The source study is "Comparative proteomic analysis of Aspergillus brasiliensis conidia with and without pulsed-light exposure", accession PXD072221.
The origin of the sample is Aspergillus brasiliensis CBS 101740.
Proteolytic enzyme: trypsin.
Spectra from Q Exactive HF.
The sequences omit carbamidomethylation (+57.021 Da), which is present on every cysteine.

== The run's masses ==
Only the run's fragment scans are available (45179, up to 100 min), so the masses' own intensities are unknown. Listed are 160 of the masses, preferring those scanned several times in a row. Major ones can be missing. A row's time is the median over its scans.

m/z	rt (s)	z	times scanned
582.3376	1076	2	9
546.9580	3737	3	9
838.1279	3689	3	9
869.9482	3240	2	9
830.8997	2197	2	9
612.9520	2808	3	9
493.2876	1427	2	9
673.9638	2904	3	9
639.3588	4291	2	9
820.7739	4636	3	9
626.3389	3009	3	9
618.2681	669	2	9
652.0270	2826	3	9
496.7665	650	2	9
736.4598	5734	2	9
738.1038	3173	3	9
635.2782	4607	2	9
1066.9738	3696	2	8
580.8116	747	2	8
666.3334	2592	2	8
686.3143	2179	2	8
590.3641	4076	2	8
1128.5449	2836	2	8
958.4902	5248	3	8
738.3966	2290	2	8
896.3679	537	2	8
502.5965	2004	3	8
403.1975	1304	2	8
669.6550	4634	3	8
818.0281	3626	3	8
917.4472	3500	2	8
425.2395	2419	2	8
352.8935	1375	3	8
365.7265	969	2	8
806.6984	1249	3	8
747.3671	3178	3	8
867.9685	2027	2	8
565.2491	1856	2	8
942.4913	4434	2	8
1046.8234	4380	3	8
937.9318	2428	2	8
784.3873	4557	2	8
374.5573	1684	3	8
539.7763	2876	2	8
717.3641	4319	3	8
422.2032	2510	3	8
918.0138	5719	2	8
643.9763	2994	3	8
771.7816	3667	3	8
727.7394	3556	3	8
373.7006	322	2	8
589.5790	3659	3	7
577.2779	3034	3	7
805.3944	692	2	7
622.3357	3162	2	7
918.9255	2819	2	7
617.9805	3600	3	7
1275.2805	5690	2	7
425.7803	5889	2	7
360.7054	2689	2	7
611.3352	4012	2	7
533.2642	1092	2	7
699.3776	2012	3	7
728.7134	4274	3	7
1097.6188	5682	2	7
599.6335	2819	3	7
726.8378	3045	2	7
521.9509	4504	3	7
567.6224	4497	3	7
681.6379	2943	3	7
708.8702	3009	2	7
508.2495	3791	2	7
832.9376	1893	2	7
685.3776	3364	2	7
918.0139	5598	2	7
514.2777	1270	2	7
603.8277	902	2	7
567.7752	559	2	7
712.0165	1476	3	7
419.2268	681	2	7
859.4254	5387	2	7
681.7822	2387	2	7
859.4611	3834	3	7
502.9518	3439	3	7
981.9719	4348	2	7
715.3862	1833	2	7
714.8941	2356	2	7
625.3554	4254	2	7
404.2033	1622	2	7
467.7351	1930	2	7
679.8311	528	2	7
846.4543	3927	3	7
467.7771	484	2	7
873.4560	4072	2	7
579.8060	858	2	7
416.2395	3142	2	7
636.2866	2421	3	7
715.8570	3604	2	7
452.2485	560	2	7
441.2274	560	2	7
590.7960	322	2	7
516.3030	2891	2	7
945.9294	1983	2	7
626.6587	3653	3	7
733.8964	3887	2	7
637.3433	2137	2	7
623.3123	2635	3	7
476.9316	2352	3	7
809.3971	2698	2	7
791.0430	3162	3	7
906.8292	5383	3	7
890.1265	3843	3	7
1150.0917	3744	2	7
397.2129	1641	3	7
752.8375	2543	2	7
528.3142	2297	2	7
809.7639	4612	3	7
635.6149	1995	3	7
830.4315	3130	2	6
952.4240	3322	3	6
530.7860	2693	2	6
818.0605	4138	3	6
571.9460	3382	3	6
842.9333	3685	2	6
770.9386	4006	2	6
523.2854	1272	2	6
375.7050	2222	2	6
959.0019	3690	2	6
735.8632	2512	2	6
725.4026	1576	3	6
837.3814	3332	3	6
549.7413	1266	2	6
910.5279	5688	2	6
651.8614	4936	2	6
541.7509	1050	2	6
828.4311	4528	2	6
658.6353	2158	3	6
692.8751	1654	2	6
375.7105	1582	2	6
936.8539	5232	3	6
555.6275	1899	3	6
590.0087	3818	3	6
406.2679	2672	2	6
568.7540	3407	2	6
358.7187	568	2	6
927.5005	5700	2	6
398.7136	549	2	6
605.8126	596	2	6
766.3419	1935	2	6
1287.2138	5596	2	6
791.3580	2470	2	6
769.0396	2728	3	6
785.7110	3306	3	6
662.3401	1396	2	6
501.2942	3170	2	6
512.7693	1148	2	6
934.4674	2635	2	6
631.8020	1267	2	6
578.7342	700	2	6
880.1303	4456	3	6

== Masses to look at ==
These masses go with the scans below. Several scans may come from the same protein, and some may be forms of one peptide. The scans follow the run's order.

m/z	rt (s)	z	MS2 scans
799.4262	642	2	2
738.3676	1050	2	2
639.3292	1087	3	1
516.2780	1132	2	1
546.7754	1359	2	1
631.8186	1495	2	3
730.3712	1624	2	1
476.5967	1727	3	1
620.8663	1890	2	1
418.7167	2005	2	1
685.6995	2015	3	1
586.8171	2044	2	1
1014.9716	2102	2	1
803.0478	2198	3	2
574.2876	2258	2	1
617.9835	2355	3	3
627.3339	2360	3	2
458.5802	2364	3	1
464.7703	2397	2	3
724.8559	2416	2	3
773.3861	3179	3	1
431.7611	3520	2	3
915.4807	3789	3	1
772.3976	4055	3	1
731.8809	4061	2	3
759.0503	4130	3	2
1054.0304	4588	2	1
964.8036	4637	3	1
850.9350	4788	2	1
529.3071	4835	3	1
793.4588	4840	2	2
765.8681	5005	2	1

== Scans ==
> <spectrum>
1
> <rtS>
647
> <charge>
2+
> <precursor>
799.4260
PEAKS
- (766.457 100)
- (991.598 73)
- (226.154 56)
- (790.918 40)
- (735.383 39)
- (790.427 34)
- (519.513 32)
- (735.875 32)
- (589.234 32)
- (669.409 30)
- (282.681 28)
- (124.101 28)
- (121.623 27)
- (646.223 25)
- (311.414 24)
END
Explained peaks: y2-H2O at 226.154, b8-H2O at 589.234, y6 at 669.409, y7 at 766.457, p-H2O(2+) at 790.427, p-NH3(2+) at 790.918, y9 at 991.598
ID: GSGGFGGSPKPTAPRPK
Est. probability: 60%
Next best: nothing close

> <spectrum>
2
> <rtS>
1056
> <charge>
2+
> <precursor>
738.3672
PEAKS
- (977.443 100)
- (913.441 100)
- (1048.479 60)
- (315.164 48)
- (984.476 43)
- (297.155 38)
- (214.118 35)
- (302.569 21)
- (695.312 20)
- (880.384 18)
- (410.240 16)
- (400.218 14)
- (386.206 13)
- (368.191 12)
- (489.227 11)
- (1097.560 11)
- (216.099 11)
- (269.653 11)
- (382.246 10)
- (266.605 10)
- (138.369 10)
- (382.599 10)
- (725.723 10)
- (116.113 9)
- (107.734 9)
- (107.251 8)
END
Explained peaks: b2 at 214.118, int NT at 216.099, b3-H2O at 297.155, b3 at 315.164, int NTIA at 400.218, b4-H2O at 410.240, y9(2+) at 489.227, y6 at 695.312, y8 at 880.384, y9-CH4SO at 913.441, y9 at 977.443, y10-CH4SO at 984.476, y10 at 1048.479, y11-CH4SO at 1097.560
ID: VNTIAPNAGTNM[+15.9949]TR
Est. probability: 90%
Next best: nothing close

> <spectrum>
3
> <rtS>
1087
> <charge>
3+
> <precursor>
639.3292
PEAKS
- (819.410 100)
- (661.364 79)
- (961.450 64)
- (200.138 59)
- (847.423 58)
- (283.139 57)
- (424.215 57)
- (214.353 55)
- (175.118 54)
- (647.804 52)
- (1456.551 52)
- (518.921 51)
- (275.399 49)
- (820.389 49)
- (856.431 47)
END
Explained peaks: y1 at 175.118, int AK at 200.138, y8(2+) at 424.215, y6 at 661.364, y8 at 847.423, b8 at 856.431
ID: LGLGKEEEVNGEAAKESR
Est. probability: 60%
Next best: nothing close

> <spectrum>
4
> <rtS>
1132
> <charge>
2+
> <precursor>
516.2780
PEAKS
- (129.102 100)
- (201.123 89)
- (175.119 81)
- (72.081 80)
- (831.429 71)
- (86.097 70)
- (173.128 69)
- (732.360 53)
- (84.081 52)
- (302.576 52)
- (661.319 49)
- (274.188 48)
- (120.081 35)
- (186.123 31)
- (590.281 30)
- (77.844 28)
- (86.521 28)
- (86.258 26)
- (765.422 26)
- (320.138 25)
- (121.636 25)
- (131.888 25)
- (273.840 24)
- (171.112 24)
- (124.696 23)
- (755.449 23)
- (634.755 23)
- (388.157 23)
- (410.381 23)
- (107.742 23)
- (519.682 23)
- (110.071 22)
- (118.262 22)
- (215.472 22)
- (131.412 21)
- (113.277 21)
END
Explained peaks: immonium V at 72.081, immonium L/I at 86.097, int VA at 171.112, a2 at 173.128, y1 at 175.119, b2 at 201.123, y5 at 590.281, y6 at 661.319, y7 at 732.360, y8 at 831.429
ID: SIVAAATNER
Est. probability: 99%
Next best: nothing close

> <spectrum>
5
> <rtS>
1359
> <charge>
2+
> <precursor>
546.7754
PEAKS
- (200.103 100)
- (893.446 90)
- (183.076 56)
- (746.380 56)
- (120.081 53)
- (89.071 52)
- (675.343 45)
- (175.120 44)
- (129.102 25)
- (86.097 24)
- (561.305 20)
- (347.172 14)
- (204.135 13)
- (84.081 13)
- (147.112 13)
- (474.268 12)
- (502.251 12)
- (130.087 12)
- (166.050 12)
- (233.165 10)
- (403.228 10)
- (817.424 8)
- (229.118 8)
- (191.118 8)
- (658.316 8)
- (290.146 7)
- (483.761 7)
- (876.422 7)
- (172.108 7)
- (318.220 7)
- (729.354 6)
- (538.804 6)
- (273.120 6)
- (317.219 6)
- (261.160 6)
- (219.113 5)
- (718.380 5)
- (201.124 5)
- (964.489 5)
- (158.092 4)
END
Explained peaks: immonium L/I at 86.097, immonium F at 120.081, y1-NH3 at 158.092, a2 at 172.108, y1 at 175.120, b2-NH3 at 183.076, int FA-CO at 191.118, b2 at 200.103, int ID-CO at 201.124, int FA at 219.113, int ID at 229.118, y2-NH3 at 273.120, y2 at 290.146, b3 at 347.172, y3 at 403.228, y4 at 474.268, y9-H2O(2+) at 502.251, y5 at 561.305, y6-NH3 at 658.316, y6 at 675.343, y7-NH3 at 729.354, y7 at 746.380, y8-NH3 at 876.422, y8 at 893.446
ID: AQFANSAIDR
Est. probability: 99%
Next best: nothing close

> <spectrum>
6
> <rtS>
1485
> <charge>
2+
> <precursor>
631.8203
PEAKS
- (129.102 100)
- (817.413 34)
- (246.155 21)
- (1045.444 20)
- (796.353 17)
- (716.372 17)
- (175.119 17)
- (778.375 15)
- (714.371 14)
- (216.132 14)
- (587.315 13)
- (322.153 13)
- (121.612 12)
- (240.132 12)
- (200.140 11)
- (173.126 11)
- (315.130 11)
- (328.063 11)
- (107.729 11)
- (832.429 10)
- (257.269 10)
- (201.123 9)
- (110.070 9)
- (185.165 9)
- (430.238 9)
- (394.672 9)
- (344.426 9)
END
Explained peaks: immonium H at 110.070, a2 at 173.126, y1 at 175.119, b2 at 201.123, y2 at 322.153
ID: SITAGVM[+15.9949]HKM[+15.9949]R
Est. probability: 85%
Next best: TGSSITEGIGQGR 10%

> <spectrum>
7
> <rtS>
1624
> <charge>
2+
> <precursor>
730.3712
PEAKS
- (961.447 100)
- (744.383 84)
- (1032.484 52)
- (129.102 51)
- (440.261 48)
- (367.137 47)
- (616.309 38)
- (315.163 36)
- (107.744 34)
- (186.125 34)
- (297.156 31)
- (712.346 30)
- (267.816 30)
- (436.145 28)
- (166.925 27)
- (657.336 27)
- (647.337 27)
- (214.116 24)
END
Against scan 2, this peptide measures about 15.99 Da lighter. The peaks in common include scan 2's b2 and b3. Moved by the same mass: that scan's y9 to 961.447, y10 to 1032.484.
Explained peaks: a2 at 186.125, b2 at 214.116, b3-H2O at 297.156, b3 at 315.163, y9 at 961.447, y10 at 1032.484
ID: VNTIAPNAGTNMTR
Est. probability: 90%
Next best: nothing close

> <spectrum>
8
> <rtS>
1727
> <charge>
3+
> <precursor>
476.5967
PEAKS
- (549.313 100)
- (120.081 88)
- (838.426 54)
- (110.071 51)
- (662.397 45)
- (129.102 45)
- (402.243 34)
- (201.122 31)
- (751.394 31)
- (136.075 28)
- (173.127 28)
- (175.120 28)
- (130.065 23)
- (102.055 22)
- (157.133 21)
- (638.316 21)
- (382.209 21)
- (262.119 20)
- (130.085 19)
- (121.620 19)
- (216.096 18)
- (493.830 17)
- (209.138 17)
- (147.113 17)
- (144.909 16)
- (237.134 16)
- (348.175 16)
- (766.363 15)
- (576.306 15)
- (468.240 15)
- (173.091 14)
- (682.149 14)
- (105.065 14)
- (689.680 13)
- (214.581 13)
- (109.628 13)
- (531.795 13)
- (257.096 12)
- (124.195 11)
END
Explained peaks: immonium H at 110.071, immonium F at 120.081, y1 at 175.120, b6(2+) at 348.175, y3 at 402.243, y4 at 549.313, y5 at 662.397
ID: TKHVNDALFNLR
Est. probability: 90%
Next best: nothing close

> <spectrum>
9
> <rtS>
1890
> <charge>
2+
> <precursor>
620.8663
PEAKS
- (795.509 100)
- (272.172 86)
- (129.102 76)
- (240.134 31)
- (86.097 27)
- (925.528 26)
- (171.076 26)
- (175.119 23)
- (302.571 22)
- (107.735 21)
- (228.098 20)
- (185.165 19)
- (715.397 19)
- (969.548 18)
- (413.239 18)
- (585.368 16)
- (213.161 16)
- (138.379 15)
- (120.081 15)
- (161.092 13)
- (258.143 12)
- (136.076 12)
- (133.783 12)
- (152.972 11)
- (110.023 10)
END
Explained peaks: immonium L/I at 86.097, y1 at 175.119, a2 at 185.165, b2 at 213.161, y2 at 272.172, b4 at 413.239, y6 at 715.397, b9 at 969.548
ID: VIEALISKDPR
Est. probability: 99%
Next best: nothing close

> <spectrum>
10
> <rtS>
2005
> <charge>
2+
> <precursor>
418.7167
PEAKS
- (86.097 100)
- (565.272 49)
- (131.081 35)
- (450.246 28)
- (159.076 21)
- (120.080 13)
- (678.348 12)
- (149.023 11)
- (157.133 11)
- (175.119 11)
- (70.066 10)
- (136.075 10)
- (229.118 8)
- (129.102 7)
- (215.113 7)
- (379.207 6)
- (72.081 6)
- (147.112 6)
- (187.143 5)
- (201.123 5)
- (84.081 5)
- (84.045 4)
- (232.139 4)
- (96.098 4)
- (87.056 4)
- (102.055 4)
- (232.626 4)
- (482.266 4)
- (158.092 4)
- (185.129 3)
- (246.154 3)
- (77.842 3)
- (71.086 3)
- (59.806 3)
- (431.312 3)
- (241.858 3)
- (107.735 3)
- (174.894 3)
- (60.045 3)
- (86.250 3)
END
Explained peaks: a1 at 60.045, immonium L/I at 86.097, immonium F at 120.080, a2 at 131.081, int AI-CO at 157.133, y1-NH3 at 158.092, b2 at 159.076, y1 at 175.119, int AI at 185.129, int ID-CO at 201.123, y2-NH3 at 215.113, int ID at 229.118, y2 at 232.139, y3 at 379.207, y4 at 450.246, y5 at 565.272, y6 at 678.348
ID: SAIDAFGR
Est. probability: 99%
Next best: nothing close

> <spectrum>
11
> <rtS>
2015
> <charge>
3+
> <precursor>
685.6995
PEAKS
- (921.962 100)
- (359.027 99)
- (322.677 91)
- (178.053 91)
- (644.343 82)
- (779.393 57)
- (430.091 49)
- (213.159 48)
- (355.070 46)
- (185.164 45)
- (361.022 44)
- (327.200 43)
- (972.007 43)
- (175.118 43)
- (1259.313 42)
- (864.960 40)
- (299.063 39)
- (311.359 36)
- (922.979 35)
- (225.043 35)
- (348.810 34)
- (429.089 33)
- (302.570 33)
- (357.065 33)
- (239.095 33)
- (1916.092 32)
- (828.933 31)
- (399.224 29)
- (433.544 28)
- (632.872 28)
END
Explained peaks: y1 at 175.118, a2 at 185.164, b2 at 213.159, y5(2+) at 322.677, int VLN at 327.200, b4 at 399.224, y5 at 644.343, y13(2+) at 779.393, y14(2+) at 828.933, y16(2+) at 921.962
ID: LVDAVLNKNESLDPESRR
Est. probability: 90%
Next best: nothing close

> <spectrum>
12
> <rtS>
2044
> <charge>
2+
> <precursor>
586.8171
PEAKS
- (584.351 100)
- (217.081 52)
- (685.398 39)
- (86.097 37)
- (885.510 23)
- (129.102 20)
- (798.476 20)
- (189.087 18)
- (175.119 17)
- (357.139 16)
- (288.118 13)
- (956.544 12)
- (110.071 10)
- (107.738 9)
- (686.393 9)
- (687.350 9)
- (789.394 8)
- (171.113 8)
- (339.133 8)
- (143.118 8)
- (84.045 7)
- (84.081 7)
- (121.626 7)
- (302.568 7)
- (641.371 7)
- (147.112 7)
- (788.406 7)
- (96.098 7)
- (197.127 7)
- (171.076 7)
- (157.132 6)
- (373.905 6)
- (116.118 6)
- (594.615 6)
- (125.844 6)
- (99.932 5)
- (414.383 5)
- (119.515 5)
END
Explained peaks: immonium L/I at 86.097, y1 at 175.119, a2 at 189.087, b2 at 217.081, b3 at 288.118, b4-H2O at 357.139, y6 at 584.351, y7 at 685.398, y8 at 798.476, y9 at 885.510, y10 at 956.544
ID: TDASLTPGAIAR
Est. probability: 99%
Next best: nothing close

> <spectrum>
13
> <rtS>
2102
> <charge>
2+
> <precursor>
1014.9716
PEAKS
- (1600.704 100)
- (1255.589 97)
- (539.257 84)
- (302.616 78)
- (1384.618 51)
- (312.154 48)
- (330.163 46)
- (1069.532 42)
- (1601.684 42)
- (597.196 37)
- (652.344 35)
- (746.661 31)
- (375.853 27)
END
Explained peaks: b3-H2O at 312.154, b3 at 330.163, y4 at 539.257, y5 at 652.344, y9 at 1069.532, y11 at 1255.589, y12 at 1384.618, y14 at 1600.704
ID: VTEVSEEGENTTTISNYR
Est. probability: 90%
Next best: nothing close

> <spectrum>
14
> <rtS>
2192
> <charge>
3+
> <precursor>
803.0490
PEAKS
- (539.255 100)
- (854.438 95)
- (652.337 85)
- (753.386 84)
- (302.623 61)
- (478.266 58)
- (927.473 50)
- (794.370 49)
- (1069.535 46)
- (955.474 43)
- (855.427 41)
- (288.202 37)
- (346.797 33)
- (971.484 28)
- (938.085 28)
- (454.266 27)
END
Against scan 13, the neutral mass is about 378.20 Da heavier. Recurring here: scan 13's y4, y5 and y9.
Explained peaks: b4 at 478.266, y4 at 539.255, y5 at 652.337, y6 at 753.386, y7 at 854.438, y8 at 955.474, y9 at 1069.535
ID: SYKVTEVSEEGENTTTISNYR
Est. probability: 90%
Next best: nothing close

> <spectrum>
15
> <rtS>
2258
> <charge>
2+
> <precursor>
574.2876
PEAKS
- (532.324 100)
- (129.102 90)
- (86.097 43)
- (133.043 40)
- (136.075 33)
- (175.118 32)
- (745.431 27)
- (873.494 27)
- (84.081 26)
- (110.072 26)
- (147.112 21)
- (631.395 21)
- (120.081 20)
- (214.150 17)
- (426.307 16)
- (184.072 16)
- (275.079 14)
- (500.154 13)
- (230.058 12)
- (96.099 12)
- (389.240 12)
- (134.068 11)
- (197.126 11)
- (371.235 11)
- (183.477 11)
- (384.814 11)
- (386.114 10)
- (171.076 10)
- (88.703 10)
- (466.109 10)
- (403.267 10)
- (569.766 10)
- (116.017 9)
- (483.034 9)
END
Explained peaks: immonium L/I at 86.097, immonium F at 120.081, a1 at 133.043, y1 at 175.118, int VP at 197.126, b2 at 275.079, b3-NH3 at 386.114, b4-NH3 at 500.154, y4 at 532.324, y5 at 631.395, y6 at 745.431, y7 at 873.494
ID: CNQNVPLFR
Est. probability: 99%
Next best: nothing close

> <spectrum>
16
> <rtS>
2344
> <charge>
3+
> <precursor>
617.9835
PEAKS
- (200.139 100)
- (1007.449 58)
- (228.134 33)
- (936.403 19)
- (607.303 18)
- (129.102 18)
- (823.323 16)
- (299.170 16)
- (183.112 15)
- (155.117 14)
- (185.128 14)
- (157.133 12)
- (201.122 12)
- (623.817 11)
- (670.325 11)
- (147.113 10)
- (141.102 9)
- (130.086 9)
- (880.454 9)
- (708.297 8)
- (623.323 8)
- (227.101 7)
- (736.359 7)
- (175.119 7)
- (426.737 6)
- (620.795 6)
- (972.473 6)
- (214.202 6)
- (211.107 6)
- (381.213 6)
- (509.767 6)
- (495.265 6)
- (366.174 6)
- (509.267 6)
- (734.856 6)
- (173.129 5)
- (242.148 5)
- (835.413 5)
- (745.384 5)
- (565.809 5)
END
Explained peaks: y1-H2O at 129.102, y1-NH3 at 130.086, y1 at 147.113, a2 at 200.139, b2-NH3 at 211.107, int PE at 227.101, b2 at 228.134, int HID at 366.174, y3 at 381.213, b9(2+) at 509.267, b9(2+) M+1 at 509.767, b10(2+) at 565.809, y5 at 607.303, b11(2+) at 623.323, b6 at 670.325, b13(2+) at 736.359, y7 at 835.413, b8 at 880.454, y8 at 972.473
ID: LNGDRNPLHIDPEFSK
Est. probability: 99%
Next best: nothing close

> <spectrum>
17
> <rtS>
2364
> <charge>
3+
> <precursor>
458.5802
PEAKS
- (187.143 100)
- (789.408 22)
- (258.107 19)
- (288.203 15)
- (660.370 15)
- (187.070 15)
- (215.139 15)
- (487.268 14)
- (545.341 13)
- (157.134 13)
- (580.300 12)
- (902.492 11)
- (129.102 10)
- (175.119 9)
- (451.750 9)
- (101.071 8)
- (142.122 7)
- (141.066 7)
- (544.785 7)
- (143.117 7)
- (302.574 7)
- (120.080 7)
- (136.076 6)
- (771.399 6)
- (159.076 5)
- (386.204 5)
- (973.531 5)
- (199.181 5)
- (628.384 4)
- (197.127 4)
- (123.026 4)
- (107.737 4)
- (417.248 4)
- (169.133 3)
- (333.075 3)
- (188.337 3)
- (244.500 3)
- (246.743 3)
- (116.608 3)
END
Explained peaks: int AD-CO at 159.076, y1 at 175.119, int AD at 187.070, a2 at 187.143, b2-H2O at 197.127, b2 at 215.139, int ADA at 258.107, y2 at 288.203, y6-H2O(2+) at 386.204, y3 at 417.248, y7(2+) at 451.750, y8(2+) at 487.268, y9(2+) at 544.785, y4 at 545.341, y10(2+) at 580.300, y5 at 660.370, y6-H2O at 771.399, y6 at 789.408, y7 at 902.492, y8 at 973.531
ID: TIADALEDKEIR
Est. probability: 99%
Next best: nothing close

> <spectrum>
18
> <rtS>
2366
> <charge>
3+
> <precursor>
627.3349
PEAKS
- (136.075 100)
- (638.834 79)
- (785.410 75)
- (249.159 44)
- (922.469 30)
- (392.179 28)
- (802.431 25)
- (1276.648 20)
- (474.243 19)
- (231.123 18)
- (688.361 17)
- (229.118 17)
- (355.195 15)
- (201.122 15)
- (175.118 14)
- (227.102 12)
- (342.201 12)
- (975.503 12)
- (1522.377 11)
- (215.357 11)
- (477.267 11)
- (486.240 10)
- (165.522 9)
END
Explained peaks: immonium Y at 136.075, y1 at 175.118, int LD-CO at 201.122, int PE at 227.102, int LD at 229.118, a2 at 249.159, int LDL at 342.201, int PEK at 355.195, b3 at 392.179, y11(2+) at 638.834, y6 at 688.361, y7 at 785.410, y8 at 922.469, y11 at 1276.648
ID: YLDLVPEKHPEAEIAR
Est. probability: 90%
Next best: nothing close

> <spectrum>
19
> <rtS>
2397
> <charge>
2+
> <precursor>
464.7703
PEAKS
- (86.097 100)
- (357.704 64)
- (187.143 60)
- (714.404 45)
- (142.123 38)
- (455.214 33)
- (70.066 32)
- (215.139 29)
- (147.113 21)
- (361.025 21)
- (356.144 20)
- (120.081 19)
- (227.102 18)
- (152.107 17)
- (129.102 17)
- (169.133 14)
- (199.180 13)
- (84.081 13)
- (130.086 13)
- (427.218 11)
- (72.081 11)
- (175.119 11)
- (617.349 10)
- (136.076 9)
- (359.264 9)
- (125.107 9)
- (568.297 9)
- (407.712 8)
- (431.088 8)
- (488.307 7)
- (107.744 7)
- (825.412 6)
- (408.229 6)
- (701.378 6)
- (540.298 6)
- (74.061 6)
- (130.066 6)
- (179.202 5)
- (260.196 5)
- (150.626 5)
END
Explained peaks: immonium P at 70.066, immonium V at 72.081, immonium T at 74.061, immonium K-NH3 at 84.081, immonium L/I at 86.097, y1-H2O at 129.102, y1-NH3 at 130.086, y1 at 147.113, a2 at 187.143, b2 at 215.139, int PE at 227.102, y2 at 260.196, int PEE at 356.144, y6(2+) at 357.704, y3 at 359.264, y7(2+) at 408.229, int PEEV at 455.214, y4 at 488.307, int PEEVL at 568.297, y5 at 617.349, y6 at 714.404
ID: LTPEEVLK
Est. probability: 99%
Next best: nothing close

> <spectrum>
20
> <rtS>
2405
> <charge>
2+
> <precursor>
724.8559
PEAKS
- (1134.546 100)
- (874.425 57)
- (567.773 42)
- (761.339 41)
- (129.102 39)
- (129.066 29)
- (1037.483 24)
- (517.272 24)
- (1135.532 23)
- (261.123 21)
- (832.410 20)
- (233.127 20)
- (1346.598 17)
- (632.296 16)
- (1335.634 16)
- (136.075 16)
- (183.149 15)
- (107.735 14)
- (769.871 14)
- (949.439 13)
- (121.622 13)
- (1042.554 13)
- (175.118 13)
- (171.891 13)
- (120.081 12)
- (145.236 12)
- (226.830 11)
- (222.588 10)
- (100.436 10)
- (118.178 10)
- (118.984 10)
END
Explained peaks: immonium Y at 136.075, y1 at 175.118, int PY-CO at 233.127, int PY at 261.123, y4 at 517.272, y9(2+) at 567.773, y5 at 632.296, y6 at 761.339, y7 at 874.425, y8 at 1037.483, y9 at 1134.546
ID: ISNPYLEDNVER
Est. probability: 99%
Next best: nothing close

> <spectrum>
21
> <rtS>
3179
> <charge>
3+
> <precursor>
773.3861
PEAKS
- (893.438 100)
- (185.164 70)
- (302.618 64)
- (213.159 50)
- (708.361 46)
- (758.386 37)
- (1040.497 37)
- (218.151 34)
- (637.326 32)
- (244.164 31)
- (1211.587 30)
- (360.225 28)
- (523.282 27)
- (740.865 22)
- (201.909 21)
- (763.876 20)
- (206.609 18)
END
Explained peaks: a2 at 185.164, b2 at 213.159, y2 at 218.151, y4 at 360.225, y5 at 523.282, y6 at 637.326, y7 at 708.361, y9 at 893.438, y10 at 1040.497, y12 at 1211.587
ID: IVNTASTSGIYGNFGQANYAAAK
Est. probability: 90%
Next best: nothing close

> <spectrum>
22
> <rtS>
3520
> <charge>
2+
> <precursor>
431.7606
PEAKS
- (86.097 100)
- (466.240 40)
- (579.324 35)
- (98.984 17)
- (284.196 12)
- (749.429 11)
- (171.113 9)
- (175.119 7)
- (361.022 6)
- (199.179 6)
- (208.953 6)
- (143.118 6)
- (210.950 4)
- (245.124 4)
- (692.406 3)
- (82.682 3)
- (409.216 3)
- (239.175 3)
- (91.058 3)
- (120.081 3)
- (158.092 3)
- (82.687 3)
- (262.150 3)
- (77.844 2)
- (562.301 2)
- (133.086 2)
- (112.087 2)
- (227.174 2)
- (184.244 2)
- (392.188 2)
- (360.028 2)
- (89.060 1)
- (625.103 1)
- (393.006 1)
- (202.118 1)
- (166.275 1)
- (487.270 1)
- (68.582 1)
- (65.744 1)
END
Explained peaks: immonium L/I at 86.097, immonium R-NH3 at 112.087, immonium F at 120.081, a2 at 143.118, y1-NH3 at 158.092, b2 at 171.113, y1 at 175.119, int IL-CO at 199.179, int IL at 227.174, y2-NH3 at 245.124, y2 at 262.150, b3 at 284.196, y3-NH3 at 392.188, y3 at 409.216, y4 at 466.240, y5-NH3 at 562.301, y5 at 579.324, y6 at 692.406, y7 at 749.429
ID: LGILGFSR
Est. probability: 99%
Next best: nothing close

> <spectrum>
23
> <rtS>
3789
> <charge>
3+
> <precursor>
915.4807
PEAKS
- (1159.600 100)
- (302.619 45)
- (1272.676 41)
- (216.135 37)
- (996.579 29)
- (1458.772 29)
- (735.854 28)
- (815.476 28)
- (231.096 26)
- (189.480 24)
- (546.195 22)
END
Explained peaks: int SK at 216.135, b2 at 231.096, b14(2+) at 735.854, y7 at 815.476, b10 at 996.579, y11 at 1159.600, y12 at 1272.676
ID: TESKPVAVIACENAIGATDTLHGFIK as its M+2 isotope
Est. probability: 60%
Next best: nothing close

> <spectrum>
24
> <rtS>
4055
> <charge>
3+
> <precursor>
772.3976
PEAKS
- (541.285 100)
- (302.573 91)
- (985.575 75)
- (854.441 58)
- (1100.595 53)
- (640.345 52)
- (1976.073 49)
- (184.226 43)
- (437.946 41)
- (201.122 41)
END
Explained peaks: b2 at 201.122, y5 at 541.285, y6 at 640.345, y8 at 854.441
ID: LSTLYDKYIEYADVVATHGR as its M+1 isotope
Est. probability: 60%
Next best: nothing close

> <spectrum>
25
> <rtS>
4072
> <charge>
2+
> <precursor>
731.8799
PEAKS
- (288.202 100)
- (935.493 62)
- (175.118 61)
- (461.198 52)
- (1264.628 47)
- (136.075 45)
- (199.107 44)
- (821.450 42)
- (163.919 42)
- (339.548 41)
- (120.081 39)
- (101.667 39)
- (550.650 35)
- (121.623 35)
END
Explained peaks: immonium F at 120.081, y1 at 175.118, b2 at 199.107, y2 at 288.202, y7 at 821.450, y8 at 935.493
ID: TPETVNTFLGDLR
Est. probability: 90%
Next best: nothing close

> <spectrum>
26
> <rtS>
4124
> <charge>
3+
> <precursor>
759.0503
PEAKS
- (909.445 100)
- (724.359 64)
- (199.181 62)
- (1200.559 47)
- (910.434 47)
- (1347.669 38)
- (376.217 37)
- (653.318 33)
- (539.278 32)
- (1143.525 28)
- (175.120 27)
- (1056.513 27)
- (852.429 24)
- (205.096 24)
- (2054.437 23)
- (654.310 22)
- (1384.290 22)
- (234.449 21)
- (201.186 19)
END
Explained peaks: a2 at 199.181, int FG at 205.096, y4 at 376.217, y5 at 539.278, y6 at 653.318, y7 at 724.359, y8 at 852.429, y9 at 909.445, y10 at 1056.513, y11 at 1143.525, y12 at 1200.559
ID: IINTASSAGLFGSFGQANYSAAK
Est. probability: 90%
Next best: nothing close

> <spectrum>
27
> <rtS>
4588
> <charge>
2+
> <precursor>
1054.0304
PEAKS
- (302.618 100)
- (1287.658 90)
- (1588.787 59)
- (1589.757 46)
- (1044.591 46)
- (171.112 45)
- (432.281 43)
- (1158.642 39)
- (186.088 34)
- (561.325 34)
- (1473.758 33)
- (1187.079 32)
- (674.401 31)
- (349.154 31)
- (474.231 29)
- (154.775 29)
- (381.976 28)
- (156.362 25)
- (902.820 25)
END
Explained peaks: b2 at 171.112, int AN at 186.088, y4 at 432.281, y5 at 561.325, y6 at 674.401, y10 at 1044.591, y11 at 1158.642, y12 at 1287.658, y14 at 1473.758, y15 at 1588.787
ID: AVANYDSVENGEAIIETAIK
Est. probability: 90%
Next best: nothing close

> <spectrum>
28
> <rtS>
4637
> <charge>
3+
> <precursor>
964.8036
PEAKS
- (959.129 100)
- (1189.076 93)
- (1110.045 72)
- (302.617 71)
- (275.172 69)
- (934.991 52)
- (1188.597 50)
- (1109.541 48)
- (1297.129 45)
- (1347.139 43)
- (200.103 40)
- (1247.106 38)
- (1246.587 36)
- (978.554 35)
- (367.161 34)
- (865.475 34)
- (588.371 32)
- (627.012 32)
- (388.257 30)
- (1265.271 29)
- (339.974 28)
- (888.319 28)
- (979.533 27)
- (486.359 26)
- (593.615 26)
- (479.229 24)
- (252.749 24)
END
Explained peaks: b2 at 200.103, y3 at 275.172, y4 at 388.257, y6 at 588.371, y8 at 865.475, y16(2+) at 934.991, p-NH3(3+) at 959.129, y9 at 978.554, y19(2+) at 1109.541, y19(2+) M+1 at 1110.045, y21(2+) at 1188.597, y24(2+) at 1347.139
ID: QATTDGTSFDYEDRDVILYNLSLGAK
Est. probability: 90%
Next best: nothing close

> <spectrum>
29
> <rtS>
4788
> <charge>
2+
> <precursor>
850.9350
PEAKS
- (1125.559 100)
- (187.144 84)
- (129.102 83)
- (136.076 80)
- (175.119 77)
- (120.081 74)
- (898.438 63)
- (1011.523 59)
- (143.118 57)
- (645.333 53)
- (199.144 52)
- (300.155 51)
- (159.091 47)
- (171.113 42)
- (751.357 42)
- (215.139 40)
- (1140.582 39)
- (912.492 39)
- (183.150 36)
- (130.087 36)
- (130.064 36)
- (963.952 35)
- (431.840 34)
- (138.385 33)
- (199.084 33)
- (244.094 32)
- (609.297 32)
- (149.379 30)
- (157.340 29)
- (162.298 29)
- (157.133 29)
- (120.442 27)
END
Explained peaks: immonium F at 120.081, immonium Y at 136.076, a2 at 143.118, b2 at 171.113, y1 at 175.119, b3 at 300.155, y7 at 898.438, y8 at 1011.523, y9 at 1125.559
ID: AVEYINLFGYDQIR
Est. probability: 90%
Next best: nothing close

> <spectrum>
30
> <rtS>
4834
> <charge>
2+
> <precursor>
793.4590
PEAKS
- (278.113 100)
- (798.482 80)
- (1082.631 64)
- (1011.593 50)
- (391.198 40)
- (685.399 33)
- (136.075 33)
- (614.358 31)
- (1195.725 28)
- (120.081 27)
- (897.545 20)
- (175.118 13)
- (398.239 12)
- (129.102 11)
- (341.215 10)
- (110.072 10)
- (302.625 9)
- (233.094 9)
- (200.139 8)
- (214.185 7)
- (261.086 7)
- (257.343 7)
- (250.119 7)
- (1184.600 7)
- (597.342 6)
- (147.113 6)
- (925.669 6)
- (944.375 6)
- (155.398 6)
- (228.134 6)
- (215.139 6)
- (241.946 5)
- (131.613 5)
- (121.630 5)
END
Explained peaks: immonium Y at 136.075, y1 at 175.118, int NI-CO at 200.139, int NI at 228.134, a2 at 250.119, b2-NH3 at 261.086, b2 at 278.113, int NII at 341.215, b3 at 391.198, int IANV at 398.239, y6 at 614.358, y7 at 685.399, y8 at 798.482, y9 at 897.545, y10 at 1011.593, y11 at 1082.631, y12 at 1195.725
ID: YNIIANVIAPIAASR
Est. probability: 99%
Next best: nothing close

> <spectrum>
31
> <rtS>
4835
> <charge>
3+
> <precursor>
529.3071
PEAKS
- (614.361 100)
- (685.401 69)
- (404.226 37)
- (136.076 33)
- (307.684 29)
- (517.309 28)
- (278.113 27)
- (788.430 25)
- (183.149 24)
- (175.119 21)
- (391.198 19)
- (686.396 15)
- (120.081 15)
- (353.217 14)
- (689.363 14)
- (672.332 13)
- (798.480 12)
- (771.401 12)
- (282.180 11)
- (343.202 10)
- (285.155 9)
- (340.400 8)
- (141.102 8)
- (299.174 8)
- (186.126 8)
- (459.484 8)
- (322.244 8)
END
The same neutral mass as scan 30, in a different charge state and at about the same time. Recurring here: scan 30's b2, b3, y1, y6, y7 and y8.
Explained peaks: immonium Y at 136.076, y1 at 175.119, b2 at 278.113, int IAP at 282.180, int ANV at 285.155, y6-NH3(2+) at 299.174, y6(2+) at 307.684, y7(2+) at 343.202, int APIA at 353.217, b3 at 391.198, y4 at 404.226, y5 at 517.309, y6 at 614.361, b6-NH3 at 672.332, y7 at 685.401, b6 at 689.363, b7-NH3 at 771.401, b7 at 788.430, y8 at 798.480
ID: YNIIANVIAPIAASR
Est. probability: 99%
Next best: nothing close

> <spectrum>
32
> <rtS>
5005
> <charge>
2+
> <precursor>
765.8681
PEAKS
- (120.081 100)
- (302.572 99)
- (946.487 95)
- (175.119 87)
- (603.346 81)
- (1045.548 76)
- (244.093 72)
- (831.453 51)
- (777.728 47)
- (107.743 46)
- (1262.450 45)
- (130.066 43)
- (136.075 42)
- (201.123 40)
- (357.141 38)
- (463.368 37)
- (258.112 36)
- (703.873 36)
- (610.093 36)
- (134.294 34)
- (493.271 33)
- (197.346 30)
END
Explained peaks: y1 at 175.119, b3 at 357.141, y5 at 603.346, y7 at 831.453, y8 at 946.487, y9 at 1045.548
ID: [+42.0106]-ADQEVDLDSIIDR
Est. probability: 99%
Next best: nothing close

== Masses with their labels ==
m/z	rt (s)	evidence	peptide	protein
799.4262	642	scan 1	GSGGFGGSPKPTAPRPK (uncertain)	Peroxisomal hydratase-dehydrogenase-epimerase (A0A1L9UYQ0), if the peptide is right
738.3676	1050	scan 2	VNTIAPNAGTNM[+15.9949]TR	Peroxisomal hydratase-dehydrogenase-epimerase (A0A1L9UYQ0)
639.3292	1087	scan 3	LGLGKEEEVNGEAAKESR (uncertain)	Protein transport protein SEC31 (A0A1L9UYA8), if the peptide is right
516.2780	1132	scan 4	SIVAAATNER	Pre-mRNA-splicing factor RSE1 (A0A1L9UNL8)
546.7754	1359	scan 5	AQFANSAIDR	Mannitol-1-phosphate 5-dehydrogenase (A0A1L9UX80)
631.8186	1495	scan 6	SITAGVM[+15.9949]HKM[+15.9949]R	Pre-mRNA-splicing factor RSE1 (A0A1L9UNL8)
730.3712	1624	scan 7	VNTIAPNAGTNMTR	Peroxisomal hydratase-dehydrogenase-epimerase (A0A1L9UYQ0)
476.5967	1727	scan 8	TKHVNDALFNLR	Peptidase M3A/M3B catalytic domain-containing protein (A0A1L9UL03)
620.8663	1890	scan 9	VIEALISKDPR	Protein transport protein SEC31 (A0A1L9UYA8)
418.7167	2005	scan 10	SAIDAFGR	Peroxisomal hydratase-dehydrogenase-epimerase (A0A1L9UYQ0)
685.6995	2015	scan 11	LVDAVLNKNESLDPESRR	Peptidase M3A/M3B catalytic domain-containing protein (A0A1L9UL03)
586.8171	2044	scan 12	TDASLTPGAIAR	Peroxisomal hydratase-dehydrogenase-epimerase (A0A1L9UYQ0)
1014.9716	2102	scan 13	VTEVSEEGENTTTISNYR	Mannitol-1-phosphate 5-dehydrogenase (A0A1L9UX80)
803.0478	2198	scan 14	SYKVTEVSEEGENTTTISNYR	Mannitol-1-phosphate 5-dehydrogenase (A0A1L9UX80)
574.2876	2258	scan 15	CNQNVPLFR	Peptidase M3A/M3B catalytic domain-containing protein (A0A1L9UL03)
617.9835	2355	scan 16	LNGDRNPLHIDPEFSK	Peroxisomal hydratase-dehydrogenase-epimerase (A0A1L9UYQ0)
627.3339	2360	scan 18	YLDLVPEKHPEAEIAR	Protein transport protein SEC31 (A0A1L9UYA8)
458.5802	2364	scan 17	TIADALEDKEIR	Mannitol-1-phosphate 5-dehydrogenase (A0A1L9UX80)
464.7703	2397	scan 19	LTPEEVLK	Peroxisomal hydratase-dehydrogenase-epimerase (A0A1L9UYQ0)
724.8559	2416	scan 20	ISNPYLEDNVER	Mannitol-1-phosphate 5-dehydrogenase (A0A1L9UX80)
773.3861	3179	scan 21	IVNTASTSGIYGNFGQANYAAAK	Peroxisomal hydratase-dehydrogenase-epimerase (A0A1L9UYQ0)
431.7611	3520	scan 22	LGILGFSR	Peroxisomal hydratase-dehydrogenase-epimerase (A0A1L9UYQ0)
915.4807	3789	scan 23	TESKPVAVIACENAIGATDTLHGFIK as its M+2 isotope (uncertain)	Mannitol-1-phosphate 5-dehydrogenase (A0A1L9UX80), if the peptide is right
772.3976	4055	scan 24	LSTLYDKYIEYADVVATHGR as its M+1 isotope (uncertain)	Protein transport protein SEC31 (A0A1L9UYA8), if the peptide is right
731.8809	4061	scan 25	TPETVNTFLGDLR	Peptidase M3A/M3B catalytic domain-containing protein (A0A1L9UL03)
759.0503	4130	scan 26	IINTASSAGLFGSFGQANYSAAK	Peroxisomal hydratase-dehydrogenase-epimerase (A0A1L9UYQ0)
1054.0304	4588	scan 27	AVANYDSVENGEAIIETAIK	Peroxisomal hydratase-dehydrogenase-epimerase (A0A1L9UYQ0)
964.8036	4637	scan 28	QATTDGTSFDYEDRDVILYNLSLGAK	Peroxisomal hydratase-dehydrogenase-epimerase (A0A1L9UYQ0)
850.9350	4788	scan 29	AVEYINLFGYDQIR	AP-1 complex subunit gamma (A0A1L9UTV0)
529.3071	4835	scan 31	YNIIANVIAPIAASR	Peroxisomal hydratase-dehydrogenase-epimerase (A0A1L9UYQ0)
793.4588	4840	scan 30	YNIIANVIAPIAASR	Peroxisomal hydratase-dehydrogenase-epimerase (A0A1L9UYQ0)
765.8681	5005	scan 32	[+42.0106]-ADQEVDLDSIIDR	Serine/threonine-protein phosphatase (A0A1L9UTG7)

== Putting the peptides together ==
- Scans 2, 7, 10, 12, 16, 19, 21, 22, 26, 27, 28, 30 and 31: 11 peptides of Peroxisomal hydratase-dehydrogenase-epimerase (ASPBRDRAFT_36029, A0A1L9UYQ0). These scans cover residues 68-87, 145-167, 184-198, 259-270, 378-385, 439-469, 482-495, 558-565, 618-643 and 800-815 of its 901 residues. Scan 1 may belong here too.
- Scans 4 and 6: 2 peptides of Pre-mRNA-splicing factor RSE1 (ASPBRDRAFT_205603, A0A1L9UNL8). These scans cover residues 291-301 and 559-568 of its 1209 residues.
- Scans 5, 13, 14, 17 and 20: 5 peptides of Mannitol-1-phosphate 5-dehydrogenase (ASPBRDRAFT_117349, A0A1L9UX80). These scans cover residues 47-67, 152-161, 235-246 and 282-293 of its 388 residues. Scan 23 may belong here too.
- Scans 8, 11, 15 and 25: 4 peptides of Peptidase M3A/M3B catalytic domain-containing protein (ASPBRDRAFT_54188, A0A1L9UL03). These scans cover residues 112-129, 241-249, 279-291 and 568-579 of its 716 residues.
- Scans 9 and 18: 2 peptides of Protein transport protein SEC31 (ASPBRDRAFT_39048, A0A1L9UYA8). These scans cover residues 453-463 and 777-792 of its 1269 residues. Scans 3 and 24 may belong here too.